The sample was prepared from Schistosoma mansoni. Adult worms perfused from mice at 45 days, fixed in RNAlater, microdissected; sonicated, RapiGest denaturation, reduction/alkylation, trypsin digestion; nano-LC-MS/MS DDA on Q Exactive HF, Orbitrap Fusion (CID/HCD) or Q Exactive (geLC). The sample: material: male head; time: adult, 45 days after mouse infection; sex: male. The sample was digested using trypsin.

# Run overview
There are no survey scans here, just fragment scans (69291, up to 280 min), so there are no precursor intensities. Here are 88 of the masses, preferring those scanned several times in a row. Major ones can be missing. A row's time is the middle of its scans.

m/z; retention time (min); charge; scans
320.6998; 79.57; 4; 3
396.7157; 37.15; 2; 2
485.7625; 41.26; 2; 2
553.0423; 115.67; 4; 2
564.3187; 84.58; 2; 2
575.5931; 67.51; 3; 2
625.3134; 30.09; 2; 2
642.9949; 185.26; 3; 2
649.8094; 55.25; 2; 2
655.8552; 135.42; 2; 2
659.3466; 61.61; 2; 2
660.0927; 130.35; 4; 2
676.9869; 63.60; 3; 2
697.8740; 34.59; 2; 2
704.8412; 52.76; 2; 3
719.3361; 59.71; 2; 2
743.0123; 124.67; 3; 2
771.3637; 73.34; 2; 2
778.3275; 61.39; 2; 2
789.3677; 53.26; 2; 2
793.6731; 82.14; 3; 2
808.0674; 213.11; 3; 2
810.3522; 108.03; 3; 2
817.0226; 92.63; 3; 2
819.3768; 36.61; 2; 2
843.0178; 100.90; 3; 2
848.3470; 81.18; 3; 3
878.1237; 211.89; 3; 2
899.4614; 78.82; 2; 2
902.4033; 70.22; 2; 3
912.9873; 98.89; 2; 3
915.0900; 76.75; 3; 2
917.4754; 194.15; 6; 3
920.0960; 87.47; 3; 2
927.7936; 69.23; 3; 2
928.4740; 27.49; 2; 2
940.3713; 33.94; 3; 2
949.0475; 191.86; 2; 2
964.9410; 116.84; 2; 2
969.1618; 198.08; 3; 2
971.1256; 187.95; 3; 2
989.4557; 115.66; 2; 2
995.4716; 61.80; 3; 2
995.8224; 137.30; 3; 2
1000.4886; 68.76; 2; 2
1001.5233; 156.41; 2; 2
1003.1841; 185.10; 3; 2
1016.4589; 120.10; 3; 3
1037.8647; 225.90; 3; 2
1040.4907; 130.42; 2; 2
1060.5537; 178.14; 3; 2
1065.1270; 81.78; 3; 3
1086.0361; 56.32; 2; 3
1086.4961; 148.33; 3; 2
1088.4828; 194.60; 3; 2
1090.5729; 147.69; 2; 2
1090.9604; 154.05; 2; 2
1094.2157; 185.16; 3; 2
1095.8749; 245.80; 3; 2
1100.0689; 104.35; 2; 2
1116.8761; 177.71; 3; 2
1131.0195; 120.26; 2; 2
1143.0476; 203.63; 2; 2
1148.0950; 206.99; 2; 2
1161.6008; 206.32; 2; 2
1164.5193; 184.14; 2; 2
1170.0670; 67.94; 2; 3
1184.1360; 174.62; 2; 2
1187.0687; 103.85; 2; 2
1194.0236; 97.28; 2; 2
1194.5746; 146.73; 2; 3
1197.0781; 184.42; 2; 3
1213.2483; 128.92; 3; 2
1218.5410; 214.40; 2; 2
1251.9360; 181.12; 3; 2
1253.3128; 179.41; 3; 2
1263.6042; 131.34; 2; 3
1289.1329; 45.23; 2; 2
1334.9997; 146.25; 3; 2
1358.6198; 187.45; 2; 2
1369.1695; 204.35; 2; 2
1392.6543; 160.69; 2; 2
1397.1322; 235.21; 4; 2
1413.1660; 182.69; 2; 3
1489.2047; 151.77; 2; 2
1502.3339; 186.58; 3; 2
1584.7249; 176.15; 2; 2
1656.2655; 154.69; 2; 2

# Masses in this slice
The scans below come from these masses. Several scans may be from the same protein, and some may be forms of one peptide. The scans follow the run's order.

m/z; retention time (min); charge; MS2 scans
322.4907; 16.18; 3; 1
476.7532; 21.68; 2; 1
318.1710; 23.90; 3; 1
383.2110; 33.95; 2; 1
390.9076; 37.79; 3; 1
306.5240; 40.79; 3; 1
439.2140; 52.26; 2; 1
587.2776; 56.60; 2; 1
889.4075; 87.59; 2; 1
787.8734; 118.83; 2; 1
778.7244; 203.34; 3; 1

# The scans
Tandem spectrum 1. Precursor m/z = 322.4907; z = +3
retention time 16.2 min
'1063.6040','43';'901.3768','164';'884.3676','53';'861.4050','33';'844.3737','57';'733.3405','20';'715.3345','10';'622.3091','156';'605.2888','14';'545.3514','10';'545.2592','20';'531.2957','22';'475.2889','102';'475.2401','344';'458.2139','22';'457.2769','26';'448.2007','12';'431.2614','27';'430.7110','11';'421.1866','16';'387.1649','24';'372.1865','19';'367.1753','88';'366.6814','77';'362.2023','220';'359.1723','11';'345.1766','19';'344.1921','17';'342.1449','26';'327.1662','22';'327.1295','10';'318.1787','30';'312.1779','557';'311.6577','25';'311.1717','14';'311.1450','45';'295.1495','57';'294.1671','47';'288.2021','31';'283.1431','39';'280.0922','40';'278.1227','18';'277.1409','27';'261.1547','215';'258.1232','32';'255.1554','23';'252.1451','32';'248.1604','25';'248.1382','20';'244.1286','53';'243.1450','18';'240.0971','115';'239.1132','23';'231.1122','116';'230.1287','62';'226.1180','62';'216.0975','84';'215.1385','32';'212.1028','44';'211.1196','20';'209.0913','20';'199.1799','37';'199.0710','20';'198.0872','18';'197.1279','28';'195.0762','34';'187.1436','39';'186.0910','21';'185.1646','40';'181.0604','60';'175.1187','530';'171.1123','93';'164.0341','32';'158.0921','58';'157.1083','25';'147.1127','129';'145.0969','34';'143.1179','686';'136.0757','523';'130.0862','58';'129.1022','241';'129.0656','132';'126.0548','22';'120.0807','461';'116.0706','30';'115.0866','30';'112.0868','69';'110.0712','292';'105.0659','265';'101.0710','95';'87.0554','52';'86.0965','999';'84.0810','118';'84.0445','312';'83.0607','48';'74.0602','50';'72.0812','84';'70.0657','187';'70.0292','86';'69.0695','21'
Peak annotations: 175.1187 y1 +R; 312.1779 y2 +H; 475.2401 y3 +Y; 622.3091 y4 +F; 311.6577 y4(2+); 216.0975 b2 +SQ; 157.1083 y1-H2O; 158.0921 y1-NH3; 294.1671 y2-H2O; 295.1495 y2-NH3; 458.2139 y3-NH3; 733.3405 y5-NH3; 367.1753 y5-NH3(2+); 861.4050 y6-NH3; 198.0872 b2-H2O; 199.0710 b2-NH3; 327.1295 b3-NH3; 448.2007 FYH internal; 84.0445 immonium Q-NH3; 101.0710 immonium Q; 110.0712 immonium H; 112.0868 immonium R-NH3; 120.0807 immonium F; 136.0757 immonium Y
Matches:
1. SQQFYHR, near certain, 99%

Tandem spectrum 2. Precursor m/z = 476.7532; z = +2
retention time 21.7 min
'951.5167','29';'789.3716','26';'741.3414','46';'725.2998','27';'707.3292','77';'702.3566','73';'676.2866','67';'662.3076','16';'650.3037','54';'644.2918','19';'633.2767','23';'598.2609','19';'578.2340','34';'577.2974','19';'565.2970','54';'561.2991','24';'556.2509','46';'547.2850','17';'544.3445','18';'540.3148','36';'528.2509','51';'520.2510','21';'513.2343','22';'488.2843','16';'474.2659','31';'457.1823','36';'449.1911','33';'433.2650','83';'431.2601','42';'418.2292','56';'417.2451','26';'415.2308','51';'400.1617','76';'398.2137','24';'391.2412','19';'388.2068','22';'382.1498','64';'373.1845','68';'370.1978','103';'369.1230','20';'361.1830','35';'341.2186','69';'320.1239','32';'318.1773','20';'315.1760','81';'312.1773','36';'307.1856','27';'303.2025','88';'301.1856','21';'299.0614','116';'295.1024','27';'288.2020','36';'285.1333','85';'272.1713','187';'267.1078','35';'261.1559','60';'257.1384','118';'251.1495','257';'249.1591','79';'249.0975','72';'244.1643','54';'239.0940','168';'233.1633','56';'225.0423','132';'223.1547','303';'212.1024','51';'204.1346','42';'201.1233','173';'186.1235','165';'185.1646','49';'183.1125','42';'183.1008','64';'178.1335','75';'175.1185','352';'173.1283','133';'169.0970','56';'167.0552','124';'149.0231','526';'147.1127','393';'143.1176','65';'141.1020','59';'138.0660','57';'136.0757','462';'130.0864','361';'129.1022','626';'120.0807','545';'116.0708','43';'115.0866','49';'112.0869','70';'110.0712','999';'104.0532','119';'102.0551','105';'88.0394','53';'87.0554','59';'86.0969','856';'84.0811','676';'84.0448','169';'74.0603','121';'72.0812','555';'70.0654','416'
Peak annotations: 147.1127 y1 +K; 303.2025 y3 +GV; 418.2292 y4 +D; 565.2970 y5 +F; 702.3566 y6 +H; 251.1495 b2 +HL; 388.2068 b3 +H; 650.3037 b5 +FD; 707.3292 b6 +G; 129.1022 y1-H2O; 130.0864 y1-NH3; 547.2850 y5-H2O; 370.1978 b3-H2O; 223.1547 a2; 320.1239 FDG internal; 400.1617 HFD internal; 457.1823 HFDG internal; 72.0812 immonium V; 84.0811 immonium K-NH3; 86.0969 immonium L/I; 88.0394 immonium D; 110.0712 immonium H; 120.0807 immonium F
Matches:
1. HLHFDGVK, near certain, 99%

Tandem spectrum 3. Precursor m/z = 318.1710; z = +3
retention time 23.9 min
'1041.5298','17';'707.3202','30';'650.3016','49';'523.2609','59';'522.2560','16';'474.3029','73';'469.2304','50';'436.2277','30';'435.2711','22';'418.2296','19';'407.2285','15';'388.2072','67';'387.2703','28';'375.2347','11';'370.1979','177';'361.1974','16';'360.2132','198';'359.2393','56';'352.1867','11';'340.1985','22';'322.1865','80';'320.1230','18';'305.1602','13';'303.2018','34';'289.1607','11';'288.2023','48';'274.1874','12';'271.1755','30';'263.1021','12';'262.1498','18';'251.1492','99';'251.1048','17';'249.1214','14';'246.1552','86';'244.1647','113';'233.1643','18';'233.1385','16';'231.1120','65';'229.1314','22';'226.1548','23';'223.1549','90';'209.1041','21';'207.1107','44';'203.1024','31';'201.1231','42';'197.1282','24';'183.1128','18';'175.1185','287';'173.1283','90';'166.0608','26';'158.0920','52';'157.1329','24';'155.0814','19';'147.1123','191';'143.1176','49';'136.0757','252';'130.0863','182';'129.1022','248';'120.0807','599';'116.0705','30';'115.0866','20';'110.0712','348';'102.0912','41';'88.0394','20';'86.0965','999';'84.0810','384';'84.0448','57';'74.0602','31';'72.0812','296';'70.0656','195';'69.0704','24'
The same neutral mass as scan 2, in a different charge state, but 2 min later. The peaks in common include scan 2's b2, b3, b5, b6, y1, y3 and y4.
Peak annotations: 147.1123 y1 +K; 74.0602 y1(2+); 303.2018 y3 +GV; 418.2296 y4 +D; 251.1492 b2 +HL; 388.2072 b3 +H; 650.3016 b5 +FD; 707.3202 b6 +G; 129.1022 y1-H2O; 130.0863 y1-NH3; 233.1385 b2-H2O; 370.1979 b3-H2O; 223.1549 a2; 360.2132 a3; 263.1021 FD internal; 320.1230 FDG internal; 72.0812 immonium V; 84.0810 immonium K-NH3; 86.0965 immonium L/I; 88.0394 immonium D; 110.0712 immonium H; 120.0807 immonium F
Matches:
1. HLHFDGVK, near certain, 99%

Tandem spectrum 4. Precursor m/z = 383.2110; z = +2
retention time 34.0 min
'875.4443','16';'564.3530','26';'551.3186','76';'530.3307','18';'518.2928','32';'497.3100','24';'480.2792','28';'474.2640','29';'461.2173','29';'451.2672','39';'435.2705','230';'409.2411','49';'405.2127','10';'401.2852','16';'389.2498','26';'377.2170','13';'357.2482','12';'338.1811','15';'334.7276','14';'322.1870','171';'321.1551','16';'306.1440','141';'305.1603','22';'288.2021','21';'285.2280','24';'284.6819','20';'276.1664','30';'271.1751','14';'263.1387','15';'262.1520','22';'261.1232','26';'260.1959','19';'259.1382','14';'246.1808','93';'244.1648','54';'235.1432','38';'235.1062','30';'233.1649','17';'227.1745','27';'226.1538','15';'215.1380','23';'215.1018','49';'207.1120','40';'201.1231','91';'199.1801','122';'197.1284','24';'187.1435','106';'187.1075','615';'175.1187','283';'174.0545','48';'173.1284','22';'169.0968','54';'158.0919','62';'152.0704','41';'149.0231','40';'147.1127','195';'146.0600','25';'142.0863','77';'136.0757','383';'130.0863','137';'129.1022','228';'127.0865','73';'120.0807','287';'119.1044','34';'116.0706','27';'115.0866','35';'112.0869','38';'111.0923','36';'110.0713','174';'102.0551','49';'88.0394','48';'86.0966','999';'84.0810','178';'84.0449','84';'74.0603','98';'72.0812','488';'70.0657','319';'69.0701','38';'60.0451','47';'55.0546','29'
Peak annotations: 147.1127 y1 +K; 246.1808 y2 +V; 409.2411 y3 +Y; 480.2792 y4 +A; 551.3186 y5 +A; 276.1664 y5(2+); 215.1018 b2 +DV; 129.1022 y1-H2O; 130.0863 y1-NH3; 88.0394 a1; 187.1075 a2; 306.1440 AAY internal; 405.2127 VAAY internal; 72.0812 immonium V; 84.0810 immonium K-NH3; 136.0757 immonium Y
Matches:
1. DVAAYVK, near certain, 98%

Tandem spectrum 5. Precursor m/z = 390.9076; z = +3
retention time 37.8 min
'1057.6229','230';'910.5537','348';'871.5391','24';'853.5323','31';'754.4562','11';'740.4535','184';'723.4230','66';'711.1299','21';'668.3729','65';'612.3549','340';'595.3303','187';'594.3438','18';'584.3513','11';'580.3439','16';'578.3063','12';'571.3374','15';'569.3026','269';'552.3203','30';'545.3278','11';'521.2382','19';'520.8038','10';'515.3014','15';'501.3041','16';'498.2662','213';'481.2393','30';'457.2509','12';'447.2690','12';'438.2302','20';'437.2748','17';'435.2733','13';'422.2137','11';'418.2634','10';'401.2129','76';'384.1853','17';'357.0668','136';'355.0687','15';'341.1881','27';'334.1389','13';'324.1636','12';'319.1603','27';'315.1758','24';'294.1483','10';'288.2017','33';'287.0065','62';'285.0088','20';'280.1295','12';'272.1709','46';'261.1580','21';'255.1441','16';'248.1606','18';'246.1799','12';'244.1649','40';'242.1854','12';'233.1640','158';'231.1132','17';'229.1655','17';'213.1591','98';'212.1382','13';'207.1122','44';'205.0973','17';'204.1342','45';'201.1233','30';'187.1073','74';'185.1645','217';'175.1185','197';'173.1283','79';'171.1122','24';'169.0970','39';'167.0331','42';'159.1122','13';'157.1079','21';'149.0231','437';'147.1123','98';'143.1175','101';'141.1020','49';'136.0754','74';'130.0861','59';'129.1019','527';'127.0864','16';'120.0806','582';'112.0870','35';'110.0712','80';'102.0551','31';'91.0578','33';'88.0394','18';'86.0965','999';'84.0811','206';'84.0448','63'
Peak annotations: 175.1185 y1 +R; 272.1709 y2 +P; 515.3014 y4 +SR; 612.3549 y5 +P; 740.4535 y6 +K; 853.5323 y7 +I; 910.5537 y8 +G; 1057.6229 y9 +F; 261.1580 b2 +LF; 157.1079 y1-H2O; 255.1441 y2-NH3; 594.3438 y5-H2O; 595.3303 y5-NH3; 723.4230 y6-NH3; 418.2634 y7-H2O(2+); 447.2690 y8-NH3(2+); 520.8038 y9-NH3(2+); 233.1640 a2; 143.1175 GI-CO internal; 171.1122 GI internal; 205.0973 FG internal; 242.1854 IK internal; 84.0811 immonium K-NH3; 86.0965 immonium L/I; 112.0870 immonium R-NH3; 120.0806 immonium F
Matches:
1. LFGIKPSRPR, near certain, 99%

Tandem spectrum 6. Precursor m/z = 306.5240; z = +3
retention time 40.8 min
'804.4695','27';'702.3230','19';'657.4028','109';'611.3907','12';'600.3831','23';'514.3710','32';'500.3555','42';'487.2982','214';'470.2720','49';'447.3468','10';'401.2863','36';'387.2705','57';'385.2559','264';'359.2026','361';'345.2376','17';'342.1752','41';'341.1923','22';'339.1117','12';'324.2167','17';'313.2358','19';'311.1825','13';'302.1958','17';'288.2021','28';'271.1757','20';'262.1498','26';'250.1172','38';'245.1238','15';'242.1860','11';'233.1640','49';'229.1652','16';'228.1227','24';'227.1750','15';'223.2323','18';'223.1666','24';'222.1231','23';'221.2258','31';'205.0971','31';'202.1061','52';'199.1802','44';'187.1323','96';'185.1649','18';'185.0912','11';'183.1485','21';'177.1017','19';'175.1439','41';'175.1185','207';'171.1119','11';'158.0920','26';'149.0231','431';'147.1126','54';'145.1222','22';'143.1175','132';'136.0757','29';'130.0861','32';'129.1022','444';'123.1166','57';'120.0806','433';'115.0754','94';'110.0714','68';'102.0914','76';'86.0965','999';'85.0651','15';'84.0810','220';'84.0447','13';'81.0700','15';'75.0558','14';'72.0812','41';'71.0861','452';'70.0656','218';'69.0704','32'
Compared with scan 5, this peptide measures about 253.15 Da lighter. Recurring here: that scan's y1. Shifted by that mass: that scan's y4 to 262.1498 (y2 here), y5 to 359.2026 (y3 here), y6 to 487.2982 (y4 here), y7 to 600.3831 (y5 here), y8 to 657.4028 (y6 here).
Peak annotations: 175.1185 y1 +R; 262.1498 y2 +S; 359.2026 y3 +P; 487.2982 y4 +K; 600.3831 y5 +I; 657.4028 y6 +G; 804.4695 y7 +F; 158.0920 y1-NH3; 245.1238 y2-NH3; 341.1923 y3-H2O; 342.1752 y3-NH3; 470.2720 y4-NH3; 271.1757 b5-H2O(2+); 233.1640 a2; 143.1175 GI-CO internal; 171.1119 GI internal; 177.1017 FG-CO internal; 185.0912 PS internal; 205.0971 FG internal; 242.1860 IK internal; 70.0656 immonium P; 84.0810 immonium K-NH3; 86.0965 immonium L/I; 120.0806 immonium F
Matches:
1. LFGIKPSR, near certain, 99%

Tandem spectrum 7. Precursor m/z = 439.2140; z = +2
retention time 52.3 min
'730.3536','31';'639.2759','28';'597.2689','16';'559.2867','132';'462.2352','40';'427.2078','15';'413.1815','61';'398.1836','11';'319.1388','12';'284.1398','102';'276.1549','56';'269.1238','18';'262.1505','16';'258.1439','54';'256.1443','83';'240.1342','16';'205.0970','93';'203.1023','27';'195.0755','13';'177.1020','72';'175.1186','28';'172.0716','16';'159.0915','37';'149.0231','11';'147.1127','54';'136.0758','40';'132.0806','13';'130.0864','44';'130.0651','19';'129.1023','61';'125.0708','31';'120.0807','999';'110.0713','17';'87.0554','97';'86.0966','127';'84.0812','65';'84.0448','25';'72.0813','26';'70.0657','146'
Peak annotations: 147.1127 y1 +K; 276.1549 y2 +E; 462.2352 y3 +W; 559.2867 y4 +P; 730.3536 y6 +GN; 205.0970 b2 +FG; 319.1388 b3 +N; 129.1023 y1-H2O; 130.0864 y1-NH3; 258.1439 y2-H2O; 398.1836 b4-H2O; 177.1020 a2; 172.0716 GN internal; 256.1443 PW-CO internal; 269.1238 GNP internal; 284.1398 PW internal; 413.1815 PWE internal; 70.0657 immonium P; 84.0448 immonium E-H2O; 84.0812 immonium K-NH3; 87.0554 immonium N; 120.0807 immonium F; 159.0915 immonium W
Matches:
1. FGNPWEK, near certain, 99%

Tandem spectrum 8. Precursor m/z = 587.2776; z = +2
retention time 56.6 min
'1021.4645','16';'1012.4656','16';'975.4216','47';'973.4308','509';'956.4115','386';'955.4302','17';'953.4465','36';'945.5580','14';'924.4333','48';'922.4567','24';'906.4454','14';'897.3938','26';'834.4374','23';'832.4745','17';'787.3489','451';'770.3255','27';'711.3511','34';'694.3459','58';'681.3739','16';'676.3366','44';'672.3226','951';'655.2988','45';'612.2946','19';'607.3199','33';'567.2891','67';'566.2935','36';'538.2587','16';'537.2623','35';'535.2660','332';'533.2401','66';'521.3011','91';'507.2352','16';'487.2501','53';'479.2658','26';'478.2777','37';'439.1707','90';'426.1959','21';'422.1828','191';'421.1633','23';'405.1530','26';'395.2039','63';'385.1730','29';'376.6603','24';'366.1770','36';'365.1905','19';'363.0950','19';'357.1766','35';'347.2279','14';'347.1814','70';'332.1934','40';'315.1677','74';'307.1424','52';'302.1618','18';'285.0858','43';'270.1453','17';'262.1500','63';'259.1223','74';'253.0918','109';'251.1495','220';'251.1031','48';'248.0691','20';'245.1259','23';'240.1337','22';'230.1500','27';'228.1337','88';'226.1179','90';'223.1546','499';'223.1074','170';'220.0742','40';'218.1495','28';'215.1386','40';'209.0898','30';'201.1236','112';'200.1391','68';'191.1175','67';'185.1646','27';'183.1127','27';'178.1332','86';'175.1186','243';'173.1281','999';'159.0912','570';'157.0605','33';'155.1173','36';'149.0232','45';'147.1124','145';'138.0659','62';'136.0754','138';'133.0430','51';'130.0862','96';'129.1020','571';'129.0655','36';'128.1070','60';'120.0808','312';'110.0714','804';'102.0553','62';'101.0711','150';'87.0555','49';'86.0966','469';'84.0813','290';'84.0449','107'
Peak annotations: 175.1186 y1 +R; 262.1500 y2 +S; 422.1828 y3 +C(+57.02); 535.2660 y4 +L; 672.3226 y5 +H; 787.3489 y6 +D; 973.4308 y7 +W; 201.1236 b2 +TV; 245.1259 y2-NH3; 405.1530 y3-NH3; 655.2988 y5-NH3; 770.3255 y6-NH3; 385.1730 y6-H2O(2+); 955.4302 y7-H2O; 956.4115 y7-NH3; 183.1127 b2-H2O; 173.1281 a2; 220.0742 C(+57.02)S-CO internal; 223.1546 HL-CO internal; 248.0691 C(+57.02)S internal; 251.1495 HL internal; 253.0918 DH internal; 366.1770 DHL internal; 439.1707 WDH internal; 86.0966 immonium L/I; 110.0714 immonium H; 133.0430 immonium C(cam); 159.0912 immonium W
Matches:
1. TVWDHLC(+57.02)SR, near certain, 99%

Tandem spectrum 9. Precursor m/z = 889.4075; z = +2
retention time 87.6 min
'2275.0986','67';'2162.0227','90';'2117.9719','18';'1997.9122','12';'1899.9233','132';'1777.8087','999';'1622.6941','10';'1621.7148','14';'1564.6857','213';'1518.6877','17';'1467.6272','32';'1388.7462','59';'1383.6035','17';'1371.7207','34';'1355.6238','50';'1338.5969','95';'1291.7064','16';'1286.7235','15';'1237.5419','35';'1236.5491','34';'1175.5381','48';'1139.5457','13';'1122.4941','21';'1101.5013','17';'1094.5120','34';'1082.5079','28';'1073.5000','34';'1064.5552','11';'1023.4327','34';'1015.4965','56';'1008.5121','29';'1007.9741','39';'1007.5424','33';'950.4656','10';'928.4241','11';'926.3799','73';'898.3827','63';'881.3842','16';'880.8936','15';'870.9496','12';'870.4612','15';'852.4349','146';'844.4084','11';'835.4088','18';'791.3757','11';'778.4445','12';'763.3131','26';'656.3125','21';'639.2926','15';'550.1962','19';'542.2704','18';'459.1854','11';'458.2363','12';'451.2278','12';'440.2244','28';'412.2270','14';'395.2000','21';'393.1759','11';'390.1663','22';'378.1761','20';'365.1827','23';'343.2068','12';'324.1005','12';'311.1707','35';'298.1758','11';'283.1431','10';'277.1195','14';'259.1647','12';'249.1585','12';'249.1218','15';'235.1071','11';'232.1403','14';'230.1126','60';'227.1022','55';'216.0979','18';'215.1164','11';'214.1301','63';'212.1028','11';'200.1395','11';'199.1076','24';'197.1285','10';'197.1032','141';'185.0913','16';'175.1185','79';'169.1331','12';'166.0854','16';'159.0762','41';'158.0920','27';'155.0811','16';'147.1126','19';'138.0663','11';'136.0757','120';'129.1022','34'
Peak annotations: 175.1185 y1 +R; 232.1403 y2 +G; 395.2000 y3 +Y; 542.2704 y4 +F; 656.3125 y5 +N; 852.4349 y7 +PV; 1015.4965 y8 +Y; 1175.5381 y9 +C(+57.02); 1338.5969 y10 +Y; 1467.6272 y11 +E; 1564.6857 y12 +P; 214.1301 b2 +GR; 440.2244 b4 +PE; 763.3131 b6 +YC(+57.02); 926.3799 b7 +Y; 1023.4327 b8 +P; 1122.4941 b9 +V; 1236.5491 b10 +N; 1383.6035 b11 +F; 158.0920 y1-NH3; 215.1164 y2-NH3; 378.1761 y3-NH3; 639.2926 y5-NH3; 835.4088 y7-NH3; 197.1032 b2-NH3; 412.2270 a4; 898.3827 a7; 1094.5120 a9; 1355.6238 a11; 880.8936 precursor-NH3(2+); 1777.8087 precursor; 311.1707 PVN internal; 390.1663 PEY internal; 458.2363 PVNF internal; 550.1962 PEYC(+57.02) internal; 136.0757 immonium Y; 1237.5419 b10 iso1
Matches:
1. GRPEYC(+57.02)YPVNFYGR, near certain, 99%

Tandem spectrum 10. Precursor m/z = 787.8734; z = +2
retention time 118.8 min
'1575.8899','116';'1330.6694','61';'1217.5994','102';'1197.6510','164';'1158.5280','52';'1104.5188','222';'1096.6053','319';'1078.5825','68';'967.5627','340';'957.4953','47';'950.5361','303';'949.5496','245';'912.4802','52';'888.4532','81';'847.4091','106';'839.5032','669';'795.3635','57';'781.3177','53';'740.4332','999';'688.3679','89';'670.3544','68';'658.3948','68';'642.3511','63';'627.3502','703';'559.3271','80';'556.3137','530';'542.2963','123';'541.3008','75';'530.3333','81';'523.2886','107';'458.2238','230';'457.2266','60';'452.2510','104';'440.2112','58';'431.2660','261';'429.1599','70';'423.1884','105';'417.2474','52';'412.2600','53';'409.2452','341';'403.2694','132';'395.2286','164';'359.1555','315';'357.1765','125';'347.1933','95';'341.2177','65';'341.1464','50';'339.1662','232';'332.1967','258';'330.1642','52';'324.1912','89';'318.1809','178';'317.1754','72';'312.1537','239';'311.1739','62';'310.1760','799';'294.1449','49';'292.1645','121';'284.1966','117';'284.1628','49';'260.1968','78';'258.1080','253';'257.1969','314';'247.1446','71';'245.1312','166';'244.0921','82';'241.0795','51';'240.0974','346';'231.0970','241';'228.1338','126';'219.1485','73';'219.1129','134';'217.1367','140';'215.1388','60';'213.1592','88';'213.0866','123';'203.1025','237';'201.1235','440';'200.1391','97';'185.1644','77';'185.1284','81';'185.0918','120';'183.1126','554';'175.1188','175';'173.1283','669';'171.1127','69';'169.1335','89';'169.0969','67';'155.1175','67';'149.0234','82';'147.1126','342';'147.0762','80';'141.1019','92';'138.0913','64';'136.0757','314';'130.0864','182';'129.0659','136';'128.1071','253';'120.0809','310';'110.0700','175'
Peak annotations: 147.1126 y1 +K; 260.1968 y2 +I; 912.4802 y7; 169.0969 b2 +AP; 130.0864 y1-NH3; 141.1019 a2; 228.1338 a3; 120.0809 immonium F; 136.0757 immonium Y
Matches:
1. APSEDYYFNEVIK, toss-up, 60%

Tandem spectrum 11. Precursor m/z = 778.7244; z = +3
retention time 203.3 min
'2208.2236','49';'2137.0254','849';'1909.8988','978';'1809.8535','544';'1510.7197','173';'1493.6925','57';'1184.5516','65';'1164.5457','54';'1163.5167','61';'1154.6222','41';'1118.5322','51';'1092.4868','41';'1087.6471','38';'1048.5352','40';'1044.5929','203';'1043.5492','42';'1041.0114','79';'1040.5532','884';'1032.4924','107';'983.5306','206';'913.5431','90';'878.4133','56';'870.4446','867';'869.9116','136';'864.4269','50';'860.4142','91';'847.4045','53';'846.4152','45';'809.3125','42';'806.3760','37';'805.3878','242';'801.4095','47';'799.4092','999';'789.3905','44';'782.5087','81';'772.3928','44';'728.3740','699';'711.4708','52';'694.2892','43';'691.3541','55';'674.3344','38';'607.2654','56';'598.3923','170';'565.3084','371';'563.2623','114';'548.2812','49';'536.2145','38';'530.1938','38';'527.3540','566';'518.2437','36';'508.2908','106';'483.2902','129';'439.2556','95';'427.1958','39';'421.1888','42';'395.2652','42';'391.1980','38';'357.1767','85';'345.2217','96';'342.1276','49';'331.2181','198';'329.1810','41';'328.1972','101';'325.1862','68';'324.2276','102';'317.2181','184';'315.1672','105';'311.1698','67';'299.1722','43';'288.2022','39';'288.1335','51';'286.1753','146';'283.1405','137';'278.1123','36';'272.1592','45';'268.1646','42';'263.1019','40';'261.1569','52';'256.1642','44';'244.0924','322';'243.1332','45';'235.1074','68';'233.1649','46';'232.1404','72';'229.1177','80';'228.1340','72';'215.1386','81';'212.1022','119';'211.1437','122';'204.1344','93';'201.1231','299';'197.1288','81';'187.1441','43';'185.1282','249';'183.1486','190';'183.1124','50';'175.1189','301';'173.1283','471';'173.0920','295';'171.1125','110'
Peak annotations: 175.1189 y1 +R; 288.2022 y2 +I; 345.2217 y3 +G; 508.2908 y4 +Y; 565.3084 y5 +G; 728.3740 y6 +Y; 799.4092 y7 +A; 870.4446 y8 +A; 983.5306 y9 +L; 1040.5532 y10 +G; 772.3928 y15(2+); 185.1282 b2 +LA; 256.1642 b3 +A; 563.2623 b5 +C(+57.02)F; 878.4133 b8 +LDS; 328.1972 y3-NH3; 548.2812 y5-NH3; 1163.5167 b11-H2O; 268.1646 ATL-H2O internal; 272.1592 TLG internal; 278.1123 GYG internal; 286.1753 ATL internal; 391.1980 GYGI internal; 421.1888 C(+57.02)FL internal; 536.2145 C(+57.02)FLD internal
Matches:
1. LAAC(+57.02)FLDSMATLGLAAYGYGIR, near certain, 99%

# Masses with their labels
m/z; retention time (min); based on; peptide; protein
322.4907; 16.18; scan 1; SQQFYHR; Alpha-1,4 glucan phosphorylase (A0A3Q0KNL7)
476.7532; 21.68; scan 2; HLHFDGVK; Alpha-1,4 glucan phosphorylase (A0A3Q0KNL7)
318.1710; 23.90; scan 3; HLHFDGVK; Alpha-1,4 glucan phosphorylase (A0A3Q0KNL7)
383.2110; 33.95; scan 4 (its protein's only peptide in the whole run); DVAAYVK; Dynein light chain (G4LY04) (rests on one peptide)
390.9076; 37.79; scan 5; LFGIKPSRPR; Large ribosomal subunit protein eL34 (A0A3Q0KVH7)
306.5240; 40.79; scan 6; LFGIKPSR; Large ribosomal subunit protein eL34 (A0A3Q0KVH7)
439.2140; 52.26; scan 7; FGNPWEK; Alpha-1,4 glucan phosphorylase (A0A3Q0KNL7)
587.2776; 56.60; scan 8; TVWDHLC(+57.02)SR; Alpha-1,4 glucan phosphorylase (A0A3Q0KNL7)
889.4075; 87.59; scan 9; GRPEYC(+57.02)YPVNFYGR; Alpha-1,4 glucan phosphorylase (A0A3Q0KNL7)
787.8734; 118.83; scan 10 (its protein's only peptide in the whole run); APSEDYYFNEVIK (uncertain); Transporter (A0A3Q0KM03), if the peptide is right (rests on one peptide)
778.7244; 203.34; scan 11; LAAC(+57.02)FLDSMATLGLAAYGYGIR; Alpha-1,4 glucan phosphorylase (A0A3Q0KNL7)

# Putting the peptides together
- Scans 1, 2, 3, 7, 8, 9 and 11: 6 peptides of Alpha-1,4 glucan phosphorylase (A0A3Q0KNL7). These scans cover residues 32-39, 56-64, 68-74, 137-158 and 183-203 of its 841 residues.
- Scans 5 and 6: 2 peptides of Large ribosomal subunit protein eL34 (A0A3Q0KVH7). These scans cover residues 50-59 of its 139 residues.